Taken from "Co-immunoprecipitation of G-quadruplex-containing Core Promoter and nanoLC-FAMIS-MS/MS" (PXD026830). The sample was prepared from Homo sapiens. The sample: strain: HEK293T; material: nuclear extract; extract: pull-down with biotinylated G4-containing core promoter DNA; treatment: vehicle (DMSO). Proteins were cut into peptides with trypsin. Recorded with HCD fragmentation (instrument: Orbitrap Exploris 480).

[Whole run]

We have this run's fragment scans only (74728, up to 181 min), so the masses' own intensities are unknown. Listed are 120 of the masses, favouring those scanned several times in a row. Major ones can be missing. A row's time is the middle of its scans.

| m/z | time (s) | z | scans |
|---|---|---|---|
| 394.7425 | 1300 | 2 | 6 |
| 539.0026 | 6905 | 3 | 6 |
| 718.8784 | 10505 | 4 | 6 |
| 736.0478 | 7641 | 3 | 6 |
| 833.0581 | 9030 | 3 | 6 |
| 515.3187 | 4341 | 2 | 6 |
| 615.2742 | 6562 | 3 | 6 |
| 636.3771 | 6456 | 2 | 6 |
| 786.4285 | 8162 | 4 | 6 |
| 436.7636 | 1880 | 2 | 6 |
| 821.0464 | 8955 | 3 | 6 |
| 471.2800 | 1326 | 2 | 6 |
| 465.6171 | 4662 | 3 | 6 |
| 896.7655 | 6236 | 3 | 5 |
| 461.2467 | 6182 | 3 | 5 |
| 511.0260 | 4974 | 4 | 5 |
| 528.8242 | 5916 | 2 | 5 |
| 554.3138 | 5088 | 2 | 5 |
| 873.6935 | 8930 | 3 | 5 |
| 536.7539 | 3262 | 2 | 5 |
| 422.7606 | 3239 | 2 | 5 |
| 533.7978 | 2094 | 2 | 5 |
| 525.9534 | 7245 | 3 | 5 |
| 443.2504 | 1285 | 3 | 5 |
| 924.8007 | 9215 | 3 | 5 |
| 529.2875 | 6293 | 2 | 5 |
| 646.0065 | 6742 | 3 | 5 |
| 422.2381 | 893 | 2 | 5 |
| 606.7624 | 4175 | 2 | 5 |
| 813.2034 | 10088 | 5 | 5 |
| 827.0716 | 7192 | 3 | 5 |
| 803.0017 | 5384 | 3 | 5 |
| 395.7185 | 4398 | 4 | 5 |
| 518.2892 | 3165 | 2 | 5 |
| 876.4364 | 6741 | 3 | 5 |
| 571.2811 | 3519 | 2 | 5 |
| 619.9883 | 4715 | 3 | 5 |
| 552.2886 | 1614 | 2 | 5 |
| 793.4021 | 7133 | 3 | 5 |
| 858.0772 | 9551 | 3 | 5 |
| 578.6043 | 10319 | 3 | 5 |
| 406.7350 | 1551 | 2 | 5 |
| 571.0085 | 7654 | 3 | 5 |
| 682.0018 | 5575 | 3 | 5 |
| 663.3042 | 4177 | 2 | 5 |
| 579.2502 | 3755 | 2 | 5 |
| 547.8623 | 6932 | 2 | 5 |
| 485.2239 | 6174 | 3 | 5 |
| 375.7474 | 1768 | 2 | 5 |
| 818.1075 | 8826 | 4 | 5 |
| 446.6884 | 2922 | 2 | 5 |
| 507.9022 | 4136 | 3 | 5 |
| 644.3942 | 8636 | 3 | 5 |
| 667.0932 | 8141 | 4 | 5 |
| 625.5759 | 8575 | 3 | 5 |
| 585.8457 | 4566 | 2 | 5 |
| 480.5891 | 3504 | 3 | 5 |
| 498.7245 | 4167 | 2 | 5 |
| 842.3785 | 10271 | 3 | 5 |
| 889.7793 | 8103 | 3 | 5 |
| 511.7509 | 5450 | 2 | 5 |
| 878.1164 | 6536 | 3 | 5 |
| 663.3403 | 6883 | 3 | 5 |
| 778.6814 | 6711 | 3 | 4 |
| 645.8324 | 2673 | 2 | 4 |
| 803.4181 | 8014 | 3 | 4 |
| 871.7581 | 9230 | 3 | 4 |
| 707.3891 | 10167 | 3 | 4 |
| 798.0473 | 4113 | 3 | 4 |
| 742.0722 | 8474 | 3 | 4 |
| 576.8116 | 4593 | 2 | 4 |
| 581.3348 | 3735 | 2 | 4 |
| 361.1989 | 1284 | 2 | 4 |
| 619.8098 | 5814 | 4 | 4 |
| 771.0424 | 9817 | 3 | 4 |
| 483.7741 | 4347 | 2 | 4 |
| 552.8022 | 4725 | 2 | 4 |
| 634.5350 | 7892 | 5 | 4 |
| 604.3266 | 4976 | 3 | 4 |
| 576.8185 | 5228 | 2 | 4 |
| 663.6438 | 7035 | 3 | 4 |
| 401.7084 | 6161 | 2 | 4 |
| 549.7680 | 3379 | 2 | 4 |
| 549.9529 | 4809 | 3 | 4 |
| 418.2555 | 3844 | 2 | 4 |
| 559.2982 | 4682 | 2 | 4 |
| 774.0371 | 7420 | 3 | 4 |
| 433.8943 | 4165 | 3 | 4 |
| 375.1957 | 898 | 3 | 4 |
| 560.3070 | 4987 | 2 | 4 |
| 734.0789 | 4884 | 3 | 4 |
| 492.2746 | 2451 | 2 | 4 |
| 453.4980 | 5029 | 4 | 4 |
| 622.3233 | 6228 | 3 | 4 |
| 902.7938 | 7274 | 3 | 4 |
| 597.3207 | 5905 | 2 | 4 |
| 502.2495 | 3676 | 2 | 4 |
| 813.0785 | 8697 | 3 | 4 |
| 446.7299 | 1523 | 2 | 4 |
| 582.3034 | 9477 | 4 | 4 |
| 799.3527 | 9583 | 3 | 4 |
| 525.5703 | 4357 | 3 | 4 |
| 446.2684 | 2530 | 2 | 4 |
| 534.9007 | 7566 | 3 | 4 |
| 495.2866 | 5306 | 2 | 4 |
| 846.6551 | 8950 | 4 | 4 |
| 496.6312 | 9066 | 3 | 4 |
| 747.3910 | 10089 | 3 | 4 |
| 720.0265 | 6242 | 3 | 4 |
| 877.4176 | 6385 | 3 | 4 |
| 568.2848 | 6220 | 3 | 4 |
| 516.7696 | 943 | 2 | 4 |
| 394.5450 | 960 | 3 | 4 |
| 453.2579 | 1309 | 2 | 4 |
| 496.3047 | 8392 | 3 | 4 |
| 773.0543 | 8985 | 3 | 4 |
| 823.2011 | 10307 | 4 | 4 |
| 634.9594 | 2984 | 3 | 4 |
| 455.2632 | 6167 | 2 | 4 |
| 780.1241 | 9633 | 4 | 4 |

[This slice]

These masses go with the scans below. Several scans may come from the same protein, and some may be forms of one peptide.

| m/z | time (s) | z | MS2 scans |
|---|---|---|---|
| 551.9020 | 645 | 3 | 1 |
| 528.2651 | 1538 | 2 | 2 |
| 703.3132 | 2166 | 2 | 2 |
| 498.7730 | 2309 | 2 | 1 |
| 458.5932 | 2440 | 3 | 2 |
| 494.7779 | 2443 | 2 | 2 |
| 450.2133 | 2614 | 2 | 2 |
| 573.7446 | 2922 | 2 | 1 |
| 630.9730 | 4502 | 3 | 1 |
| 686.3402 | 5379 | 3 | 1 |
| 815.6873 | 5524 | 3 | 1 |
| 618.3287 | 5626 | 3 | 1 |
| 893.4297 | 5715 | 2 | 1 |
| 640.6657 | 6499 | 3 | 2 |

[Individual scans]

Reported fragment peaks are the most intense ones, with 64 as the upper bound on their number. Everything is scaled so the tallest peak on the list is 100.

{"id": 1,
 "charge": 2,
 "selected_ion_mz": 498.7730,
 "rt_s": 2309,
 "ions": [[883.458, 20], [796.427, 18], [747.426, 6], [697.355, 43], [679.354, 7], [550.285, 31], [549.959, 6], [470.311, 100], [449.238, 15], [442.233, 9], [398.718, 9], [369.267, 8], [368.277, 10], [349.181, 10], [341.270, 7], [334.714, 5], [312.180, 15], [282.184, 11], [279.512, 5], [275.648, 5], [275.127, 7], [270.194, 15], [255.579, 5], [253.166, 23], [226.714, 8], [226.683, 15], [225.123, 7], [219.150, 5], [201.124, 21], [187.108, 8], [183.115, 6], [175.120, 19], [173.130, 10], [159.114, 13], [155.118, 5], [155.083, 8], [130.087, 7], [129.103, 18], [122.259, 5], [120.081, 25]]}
Proposed sequence: LSVFTHHR [secure, 99%]
Protein: Multiple myeloma tumor-associated protein 2 (MMTAG2, Q9BU76)
Marked peaks: 120.081: immonium F | 159.114: SV-CO internal | 173.130: a2 | 175.120: y1 | 183.115: b2-H2O | 187.108: SV internal | 201.124: b2 | 275.127: HH internal | 275.648: y4^2 | 282.184: b3-H2O | 312.180: y2 | 349.181: y5^2 | 398.718: y6^2 | 442.233: y7^2 | 449.238: y3 | 550.285: y4 | 679.354: y5-H2O | 697.355: y5 | 796.427: y6 | 883.458: y7

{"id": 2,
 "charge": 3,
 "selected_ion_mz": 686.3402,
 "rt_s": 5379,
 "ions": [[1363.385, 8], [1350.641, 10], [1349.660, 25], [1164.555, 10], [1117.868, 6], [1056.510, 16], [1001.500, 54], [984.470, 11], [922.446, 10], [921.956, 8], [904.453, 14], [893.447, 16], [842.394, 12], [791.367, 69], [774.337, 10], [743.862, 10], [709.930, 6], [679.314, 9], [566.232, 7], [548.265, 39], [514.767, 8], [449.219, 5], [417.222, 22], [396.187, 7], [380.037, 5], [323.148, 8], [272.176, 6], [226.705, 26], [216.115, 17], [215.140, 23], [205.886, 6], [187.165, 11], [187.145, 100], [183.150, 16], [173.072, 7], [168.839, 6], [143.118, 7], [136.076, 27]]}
Proposed sequence: TLLDQHGQYPIWM(+57.02)NQR [outside chance, 30%]
Protein: Protein LLP homolog (LLPH, Q9BRT6), if the peptide is right
Marked peaks: 136.076: immonium Y | 187.145: a2 | 215.140: b2 | 323.148: QHG internal | 396.187: y5^2 | 417.222: y3 | 743.862: y11^2 | 774.337: y5-NH3 | 791.367: y5 | 893.447: b8 | 904.453: y6 | 921.956: y14^2 | 984.470: y7-NH3 | 1001.500: y7 | 1056.510: b9 | 1164.555: y8 | 1349.660: y10

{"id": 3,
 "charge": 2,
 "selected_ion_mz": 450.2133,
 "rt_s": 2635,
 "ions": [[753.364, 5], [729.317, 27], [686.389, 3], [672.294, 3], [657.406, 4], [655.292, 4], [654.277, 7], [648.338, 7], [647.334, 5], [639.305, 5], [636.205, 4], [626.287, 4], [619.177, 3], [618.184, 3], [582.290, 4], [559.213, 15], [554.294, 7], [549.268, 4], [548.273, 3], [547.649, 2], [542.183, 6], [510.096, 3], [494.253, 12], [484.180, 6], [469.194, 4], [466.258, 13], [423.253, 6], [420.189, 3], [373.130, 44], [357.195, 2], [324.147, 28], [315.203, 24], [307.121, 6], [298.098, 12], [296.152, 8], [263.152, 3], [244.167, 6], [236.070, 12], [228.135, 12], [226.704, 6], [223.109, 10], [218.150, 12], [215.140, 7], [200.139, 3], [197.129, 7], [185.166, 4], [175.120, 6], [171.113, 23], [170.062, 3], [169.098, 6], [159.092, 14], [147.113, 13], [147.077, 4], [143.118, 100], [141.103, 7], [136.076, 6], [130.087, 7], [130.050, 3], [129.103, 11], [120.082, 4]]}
Proposed sequence: AVGIWHC(+57.02)G [secure, 98%]
Protein: Large ribosomal subunit protein eL43 (RPL37A, P61513)
Marked peaks: 143.118: a2 | 159.092: immonium W | 171.113: b2 | 200.139: a3 | 228.135: b3 | 236.070: y2 | 296.152: WH-CO internal | 298.098: HC(+57.02) internal | 324.147: WH internal | 357.195: GIW internal | 373.130: y3 | 484.180: WHC(+57.02) internal | 494.253: GIWH internal | 559.213: y4 | 672.294: y5 | 729.317: y6

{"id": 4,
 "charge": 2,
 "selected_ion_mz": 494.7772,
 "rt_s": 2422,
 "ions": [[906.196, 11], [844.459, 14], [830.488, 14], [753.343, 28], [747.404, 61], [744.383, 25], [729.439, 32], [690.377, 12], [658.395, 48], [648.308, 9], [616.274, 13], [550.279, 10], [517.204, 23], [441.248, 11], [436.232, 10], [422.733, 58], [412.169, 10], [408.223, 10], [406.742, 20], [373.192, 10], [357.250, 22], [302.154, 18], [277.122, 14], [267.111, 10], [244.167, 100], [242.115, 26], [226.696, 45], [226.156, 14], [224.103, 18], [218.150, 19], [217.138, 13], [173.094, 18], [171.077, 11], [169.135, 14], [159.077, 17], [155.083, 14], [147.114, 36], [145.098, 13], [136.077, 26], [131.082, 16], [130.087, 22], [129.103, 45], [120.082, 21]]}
Proposed sequence: ASTAGMILPK [secure, 99%]
Protein: Motor neuron and pancreas homeobox protein 1 (MNX1, P50219)
Marked peaks: 129.103: y1-H2O | 130.087: y1-NH3 | 131.082: a2 | 147.114: y1 | 159.077: b2 | 226.156: y2-H2O | 242.115: b3-H2O | 244.167: y2 | 302.154: GMI internal | 357.250: y3 | 373.192: AGMI internal | 406.742: y8-H2O^2 | 658.395: y6 | 729.439: y7 | 830.488: y8

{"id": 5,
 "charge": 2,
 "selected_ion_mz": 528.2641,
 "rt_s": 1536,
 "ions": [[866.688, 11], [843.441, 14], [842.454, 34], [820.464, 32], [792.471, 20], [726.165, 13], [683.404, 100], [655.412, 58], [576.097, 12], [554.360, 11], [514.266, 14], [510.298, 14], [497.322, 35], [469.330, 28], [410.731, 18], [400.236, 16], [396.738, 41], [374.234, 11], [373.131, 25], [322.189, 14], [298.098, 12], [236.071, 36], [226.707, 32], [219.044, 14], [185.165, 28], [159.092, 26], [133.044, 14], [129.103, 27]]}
Proposed sequence: RAVGIWHC(+57.02)G [favoured, 65%]
Protein: Large ribosomal subunit protein eL43 (RPL37A, P61513), if the peptide is right
Marked peaks: 133.044: immonium C(cam) | 159.092: immonium W | 236.071: y2 | 373.131: y3 | 410.731: b7^2 | 469.330: a5 | 497.322: b5 | 655.412: a6 | 683.404: b6 | 792.471: a7 | 820.464: b7

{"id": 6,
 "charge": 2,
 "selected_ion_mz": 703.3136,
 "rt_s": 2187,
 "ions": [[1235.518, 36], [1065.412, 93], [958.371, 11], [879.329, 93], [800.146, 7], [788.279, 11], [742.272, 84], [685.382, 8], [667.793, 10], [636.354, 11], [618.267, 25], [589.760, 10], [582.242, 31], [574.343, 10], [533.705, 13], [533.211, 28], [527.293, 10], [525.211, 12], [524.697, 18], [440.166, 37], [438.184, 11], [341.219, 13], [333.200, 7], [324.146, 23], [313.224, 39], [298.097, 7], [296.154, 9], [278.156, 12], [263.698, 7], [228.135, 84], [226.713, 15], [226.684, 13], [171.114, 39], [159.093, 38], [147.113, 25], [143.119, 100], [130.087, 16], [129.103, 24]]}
Against scan 3, this peptide measures about 506.20 Da heavier. Recurring here: scan 3's b2 and b3. Shifted by that mass: scan 3's y2 to 742.272 (y6 here), y3 to 879.329 (y7 here), y4 to 1065.412 (y8 here), y6 to 1235.518 (y10 here).
Proposed sequence: AVGIWHC(+57.02)GSC(+57.02)MK [secure, 99%]
Protein: Large ribosomal subunit protein eL43 (RPL37A, P61513)
Marked peaks: 129.103: y1-H2O | 130.087: y1-NH3 | 143.119: a2 | 147.113: y1 | 159.093: immonium W | 171.114: b2 | 228.135: b3 | 278.156: y2 | 296.154: WH-CO internal | 298.097: HC(+57.02) internal | 313.224: a4 | 324.146: WH internal | 341.219: b4 | 438.184: y3 | 440.166: y7^2 | 524.697: y8-NH3^2 | 525.211: y4 | 527.293: b5 | 533.211: y8^2 | 582.242: y5 | 589.760: y9^2 | 618.267: y10^2 | 667.793: y11^2 | 742.272: y6 | 879.329: y7 | 1065.412: y8 | 1235.518: y10

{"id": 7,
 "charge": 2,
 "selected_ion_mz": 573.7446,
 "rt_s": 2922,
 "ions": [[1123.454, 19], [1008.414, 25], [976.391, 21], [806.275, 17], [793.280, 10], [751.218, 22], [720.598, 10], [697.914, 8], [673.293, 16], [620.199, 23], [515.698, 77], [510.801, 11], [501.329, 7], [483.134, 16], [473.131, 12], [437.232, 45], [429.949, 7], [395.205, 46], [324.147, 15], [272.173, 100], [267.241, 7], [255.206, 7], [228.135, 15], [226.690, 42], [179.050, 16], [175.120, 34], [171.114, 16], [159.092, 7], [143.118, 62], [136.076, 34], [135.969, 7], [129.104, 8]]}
Relative to scan 3, this peptide measures about 247.06 Da heavier. Shared peaks include scan 3's b2 and b3. Moved by the same mass: that scan's y2 to 483.134 (y4 here), y3 to 620.199 (y5 here), y4 to 806.275 (y6 here), y6 to 976.391 (y8 here).
Proposed sequence: AVGIWHC(+57.02)GSC(+57.02) [secure, 99%]
Protein: Large ribosomal subunit protein eL43 (RPL37A, P61513)
Marked peaks: 143.118: a2 | 159.092: immonium W | 171.114: b2 | 179.050: y1 | 228.135: b3 | 437.232: IWH internal | 483.134: y4 | 620.199: y5 | 806.275: y6 | 976.391: y8

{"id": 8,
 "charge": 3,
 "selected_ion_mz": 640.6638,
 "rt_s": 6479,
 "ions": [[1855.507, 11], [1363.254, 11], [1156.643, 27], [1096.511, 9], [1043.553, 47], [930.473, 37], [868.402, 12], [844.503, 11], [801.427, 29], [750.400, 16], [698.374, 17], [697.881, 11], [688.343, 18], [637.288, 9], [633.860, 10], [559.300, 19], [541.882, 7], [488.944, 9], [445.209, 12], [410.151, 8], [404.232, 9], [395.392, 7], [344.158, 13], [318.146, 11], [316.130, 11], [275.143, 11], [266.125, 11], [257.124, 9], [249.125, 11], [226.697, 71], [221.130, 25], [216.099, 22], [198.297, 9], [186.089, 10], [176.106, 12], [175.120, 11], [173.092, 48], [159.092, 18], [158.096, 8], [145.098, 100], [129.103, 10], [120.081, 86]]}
Proposed sequence: TAFTSQQLLELEHQFK [secure, 99%]
Protein: Motor neuron and pancreas homeobox protein 1 (MNX1, P50219)
Marked peaks: 120.081: immonium F | 129.103: y1-H2O | 145.098: a2 | 173.092: b2 | 216.099: SQ internal | 221.130: FT-CO internal | 249.125: FT internal | 257.124: QQ internal | 266.125: HQ internal | 344.158: SQQ internal | 404.232: y3-H2O | 445.209: TSQQ internal | 559.300: y4 | 688.343: y5 | 697.881: y11-H2O^2 | 698.374: y11-NH3^2 | 750.400: y12^2 | 801.427: y6 | 930.473: y7 | 1043.553: y8 | 1156.643: y9

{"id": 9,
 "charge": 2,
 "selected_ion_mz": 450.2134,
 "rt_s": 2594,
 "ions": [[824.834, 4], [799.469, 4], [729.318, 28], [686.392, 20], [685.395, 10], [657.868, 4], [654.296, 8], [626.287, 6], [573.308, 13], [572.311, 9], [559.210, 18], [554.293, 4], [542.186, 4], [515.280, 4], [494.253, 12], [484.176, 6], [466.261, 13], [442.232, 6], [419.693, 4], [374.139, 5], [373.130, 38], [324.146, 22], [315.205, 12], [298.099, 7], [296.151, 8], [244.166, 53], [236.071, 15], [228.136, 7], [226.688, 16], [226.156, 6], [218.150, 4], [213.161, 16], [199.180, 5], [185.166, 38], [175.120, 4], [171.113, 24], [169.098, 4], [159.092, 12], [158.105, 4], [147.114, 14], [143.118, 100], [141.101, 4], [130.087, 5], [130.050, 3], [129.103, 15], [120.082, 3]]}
The same precursor as scan 3. Recurring here: scan 3's b2, b3, y2, y3, y4 and y6.
Proposed sequence: AVGIWHC(+57.02)G [secure, 98%]
Protein: Large ribosomal subunit protein eL43 (RPL37A, P61513)
Marked peaks: 143.118: a2 | 159.092: immonium W | 171.113: b2 | 228.136: b3 | 236.071: y2 | 373.130: y3 | 484.176: WHC(+57.02) internal | 494.253: GIWH internal | 559.210: y4 | 729.318: y6

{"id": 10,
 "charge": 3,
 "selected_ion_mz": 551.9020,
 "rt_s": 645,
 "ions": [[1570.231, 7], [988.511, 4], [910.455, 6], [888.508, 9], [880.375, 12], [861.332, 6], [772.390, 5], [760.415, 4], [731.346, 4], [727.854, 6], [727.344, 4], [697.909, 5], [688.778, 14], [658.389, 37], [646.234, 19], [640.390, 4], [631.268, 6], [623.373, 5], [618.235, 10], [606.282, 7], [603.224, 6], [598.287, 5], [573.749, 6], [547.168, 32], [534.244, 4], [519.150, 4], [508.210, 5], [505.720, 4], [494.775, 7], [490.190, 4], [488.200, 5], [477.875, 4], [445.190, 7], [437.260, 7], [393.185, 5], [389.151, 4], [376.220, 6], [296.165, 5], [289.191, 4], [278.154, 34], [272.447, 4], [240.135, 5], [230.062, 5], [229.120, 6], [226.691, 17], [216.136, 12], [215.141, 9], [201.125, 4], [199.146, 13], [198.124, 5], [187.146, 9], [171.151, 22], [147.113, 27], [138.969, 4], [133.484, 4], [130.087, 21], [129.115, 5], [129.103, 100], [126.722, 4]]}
Proposed sequence: M(+15.99)QC(+57.02)E(-18.01)VKDEKDDMK [probable, 85%]
Protein: Protein LLP homolog (LLPH, Q9BRT6)
Marked peaks: 129.103: y1-H2O | 130.087: y1-NH3 | 147.113: y1 | 278.154: y2 | 393.185: y3 | 488.200: DEKD internal | 508.210: y4 | 547.168: b4 | 573.749: b9^2 | 631.268: b10^2 | 646.234: b5 | 688.778: b11^2 | 880.375: y7

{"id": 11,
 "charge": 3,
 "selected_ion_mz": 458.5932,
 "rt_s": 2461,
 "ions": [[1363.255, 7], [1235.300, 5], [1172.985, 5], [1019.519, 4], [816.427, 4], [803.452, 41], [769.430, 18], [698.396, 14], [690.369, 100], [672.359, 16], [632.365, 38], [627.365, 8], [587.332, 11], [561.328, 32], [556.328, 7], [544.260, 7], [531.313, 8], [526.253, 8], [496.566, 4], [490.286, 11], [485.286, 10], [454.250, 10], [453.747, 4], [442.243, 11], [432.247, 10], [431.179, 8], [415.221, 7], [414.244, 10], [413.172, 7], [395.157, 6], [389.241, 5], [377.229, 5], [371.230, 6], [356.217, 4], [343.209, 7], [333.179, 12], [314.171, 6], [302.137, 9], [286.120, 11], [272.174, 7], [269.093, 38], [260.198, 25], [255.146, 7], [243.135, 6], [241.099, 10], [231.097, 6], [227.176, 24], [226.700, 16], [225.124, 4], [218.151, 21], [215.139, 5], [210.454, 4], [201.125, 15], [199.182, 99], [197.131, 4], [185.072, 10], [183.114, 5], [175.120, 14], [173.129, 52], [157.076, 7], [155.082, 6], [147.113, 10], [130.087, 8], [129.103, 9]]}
Proposed sequence: SLGPLHAAAAAAAPR [secure, 99%]
Protein: Homeobox protein Nkx-2.4 (NKX2-4, Q9H2Z4)
Marked peaks: 173.129: a2 | 175.120: y1 | 183.114: b2-H2O | 201.125: b2 | 255.146: y2-NH3 | 272.174: y2 | 343.209: y3 | 414.244: y4 | 453.747: y10^2 | 485.286: y5 | 556.328: y6 | 587.332: y13^2 | 627.365: y7 | 698.396: y8 | 769.430: y9

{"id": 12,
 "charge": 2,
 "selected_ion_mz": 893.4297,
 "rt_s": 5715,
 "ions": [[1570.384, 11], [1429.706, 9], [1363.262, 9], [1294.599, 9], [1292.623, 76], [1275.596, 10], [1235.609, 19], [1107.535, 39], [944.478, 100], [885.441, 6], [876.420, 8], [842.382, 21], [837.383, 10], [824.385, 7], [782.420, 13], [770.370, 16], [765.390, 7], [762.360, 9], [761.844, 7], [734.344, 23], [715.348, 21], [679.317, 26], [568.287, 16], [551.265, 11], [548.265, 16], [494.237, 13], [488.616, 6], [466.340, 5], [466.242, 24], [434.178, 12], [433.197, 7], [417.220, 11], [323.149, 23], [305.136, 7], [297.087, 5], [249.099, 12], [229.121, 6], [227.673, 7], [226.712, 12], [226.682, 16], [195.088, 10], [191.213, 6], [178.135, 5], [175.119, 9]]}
Proposed sequence: LDQHGQYPIWMNQR [secure, 99%]
Protein: Protein LLP homolog (LLPH, Q9BRT6)
Marked peaks: 175.119: y1 | 195.088: HG internal | 229.121: b2 | 323.149: QHG internal | 417.220: y3 | 466.242: a4 | 494.237: b4 | 548.265: y4 | 551.265: b5 | 679.317: b6 | 715.348: y11^2 | 734.344: y5 | 770.370: PIWMNQ internal | 824.385: b7-H2O | 842.382: b7 | 944.478: y7 | 1107.535: y8 | 1235.609: y9 | 1275.596: y10-NH3 | 1292.623: y10 | 1429.706: y11

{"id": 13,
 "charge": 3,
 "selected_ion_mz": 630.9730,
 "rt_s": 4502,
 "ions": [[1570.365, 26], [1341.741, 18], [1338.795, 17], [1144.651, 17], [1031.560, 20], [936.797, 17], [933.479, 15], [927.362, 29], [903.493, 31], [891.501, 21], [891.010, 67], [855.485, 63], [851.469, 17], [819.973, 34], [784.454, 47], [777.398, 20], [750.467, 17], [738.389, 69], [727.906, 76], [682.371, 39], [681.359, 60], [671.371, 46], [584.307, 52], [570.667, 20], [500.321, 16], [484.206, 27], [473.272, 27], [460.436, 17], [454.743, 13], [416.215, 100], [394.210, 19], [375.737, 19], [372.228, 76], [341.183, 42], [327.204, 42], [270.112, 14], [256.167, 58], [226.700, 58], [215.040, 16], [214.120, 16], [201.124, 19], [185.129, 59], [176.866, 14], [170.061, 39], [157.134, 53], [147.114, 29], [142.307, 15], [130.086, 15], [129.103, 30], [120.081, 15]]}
Proposed sequence: GGAEEPGAEELLGPPAPGDK [probable, 90%]
Protein: Motor neuron and pancreas homeobox protein 1 (MNX1, P50219)
Marked peaks: 129.103: y1-H2O | 130.086: y1-NH3 | 147.114: y1 | 270.112: PGD internal | 341.183: y7^2 | 416.215: y4 | 484.206: PGAEE internal | 584.307: y6 | 681.359: y7 | 738.389: y8 | 851.469: y9 | 927.362: b10

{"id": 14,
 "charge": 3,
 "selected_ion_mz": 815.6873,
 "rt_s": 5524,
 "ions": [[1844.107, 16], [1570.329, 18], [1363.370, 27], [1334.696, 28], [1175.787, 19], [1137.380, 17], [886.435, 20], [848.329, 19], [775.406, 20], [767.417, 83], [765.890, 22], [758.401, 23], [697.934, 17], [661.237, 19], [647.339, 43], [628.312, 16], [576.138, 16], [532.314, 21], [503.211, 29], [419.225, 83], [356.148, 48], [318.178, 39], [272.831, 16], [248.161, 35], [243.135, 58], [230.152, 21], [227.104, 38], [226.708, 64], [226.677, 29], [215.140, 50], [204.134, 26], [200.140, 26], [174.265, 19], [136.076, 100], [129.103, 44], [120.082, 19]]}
Proposed sequence: ELYPEEFETDSSDQQDITNGK [probable, 90%]
Protein: a variant or close relative of Uncharacterized protein NKAPD1 (NKAPD1, Q6ZUT1)
Marked peaks: 120.082: immonium F | 129.103: y1-H2O | 136.076: immonium Y | 204.134: y2 | 215.140: a2 | 227.104: PE internal | 243.135: b2 | 318.178: y3 | 356.148: PEE internal | 419.225: y4 | 532.314: y5 | 647.339: y6 | 775.406: y7 | 886.435: y8-NH3

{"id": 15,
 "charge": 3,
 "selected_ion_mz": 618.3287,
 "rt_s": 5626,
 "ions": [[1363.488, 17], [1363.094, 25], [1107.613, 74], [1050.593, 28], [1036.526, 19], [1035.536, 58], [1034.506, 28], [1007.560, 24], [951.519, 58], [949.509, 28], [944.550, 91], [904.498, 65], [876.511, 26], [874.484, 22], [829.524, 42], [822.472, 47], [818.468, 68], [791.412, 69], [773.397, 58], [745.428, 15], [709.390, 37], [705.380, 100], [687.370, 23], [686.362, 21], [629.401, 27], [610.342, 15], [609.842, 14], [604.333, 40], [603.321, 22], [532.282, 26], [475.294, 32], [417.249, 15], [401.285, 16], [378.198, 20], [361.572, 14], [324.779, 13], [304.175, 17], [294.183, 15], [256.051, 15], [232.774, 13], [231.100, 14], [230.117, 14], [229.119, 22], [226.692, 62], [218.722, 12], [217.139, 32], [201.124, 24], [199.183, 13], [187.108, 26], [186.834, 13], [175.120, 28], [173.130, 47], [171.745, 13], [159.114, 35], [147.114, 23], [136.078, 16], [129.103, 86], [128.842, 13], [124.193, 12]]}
Proposed sequence: RFEVATSLMLTETQVK [probable, 90%]
Protein: Motor neuron and pancreas homeobox protein 1 (MNX1, P50219)
Marked peaks: 129.103: y1-H2O | 147.114: y1 | 304.175: b2 | 475.294: y4 | 532.282: b4 | 603.321: b5 | 604.333: y5 | 686.362: b6-H2O | 687.370: y6-H2O | 705.380: y6 | 773.397: b7-H2O | 791.412: b7 | 818.468: y7 | 904.498: b8 | 949.509: y8 | 1035.536: b9

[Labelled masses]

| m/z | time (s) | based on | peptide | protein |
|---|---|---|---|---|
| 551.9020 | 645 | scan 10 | M(+15.99)QC(+57.02)E(-18.01)VKDEKDDMK | LLPH |
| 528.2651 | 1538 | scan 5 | RAVGIWHC(+57.02)G (uncertain) | RPL37A, if the peptide is right |
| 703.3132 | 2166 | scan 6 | AVGIWHC(+57.02)GSC(+57.02)MK | RPL37A |
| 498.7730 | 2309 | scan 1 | LSVFTHHR | MMTAG2 |
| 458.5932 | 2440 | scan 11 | SLGPLHAAAAAAAPR | NKX2-4 |
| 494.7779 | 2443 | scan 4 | ASTAGMILPK | MNX1 |
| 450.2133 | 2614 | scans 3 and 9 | AVGIWHC(+57.02)G | RPL37A |
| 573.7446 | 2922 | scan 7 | AVGIWHC(+57.02)GSC(+57.02) | RPL37A |
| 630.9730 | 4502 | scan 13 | GGAEEPGAEELLGPPAPGDK | MNX1 |
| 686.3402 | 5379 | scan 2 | TLLDQHGQYPIWM(+57.02)NQR (only a guess) | LLPH, if the peptide is right |
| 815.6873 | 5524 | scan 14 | ELYPEEFETDSSDQQDITNGK | a variant or close relative of NKAPD1 |
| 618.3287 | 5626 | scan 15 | RFEVATSLMLTETQVK | MNX1 |
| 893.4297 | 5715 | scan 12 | LDQHGQYPIWMNQR | LLPH |
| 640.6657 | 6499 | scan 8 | TAFTSQQLLELEHQFK | MNX1 |

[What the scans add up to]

- Scans 3, 6, 7 and 9: 3 peptides of Large ribosomal subunit protein eL43 (RPL37A, P61513). These scans cover residues 51-62 of its 92 residues. Scan 5 may belong here too.
- Scans 4, 8, 13 and 15: 4 peptides of Motor neuron and pancreas homeobox protein 1 (MNX1, P50219). These scans cover residues 216-225, 246-261, 271-286 and 323-342 of its 401 residues.
- Scans 10 and 12: 2 peptides of Protein LLP homolog (LLPH, Q9BRT6). These scans cover residues 62-74 and 87-100 of its 129 residues. Scan 2 may belong here too.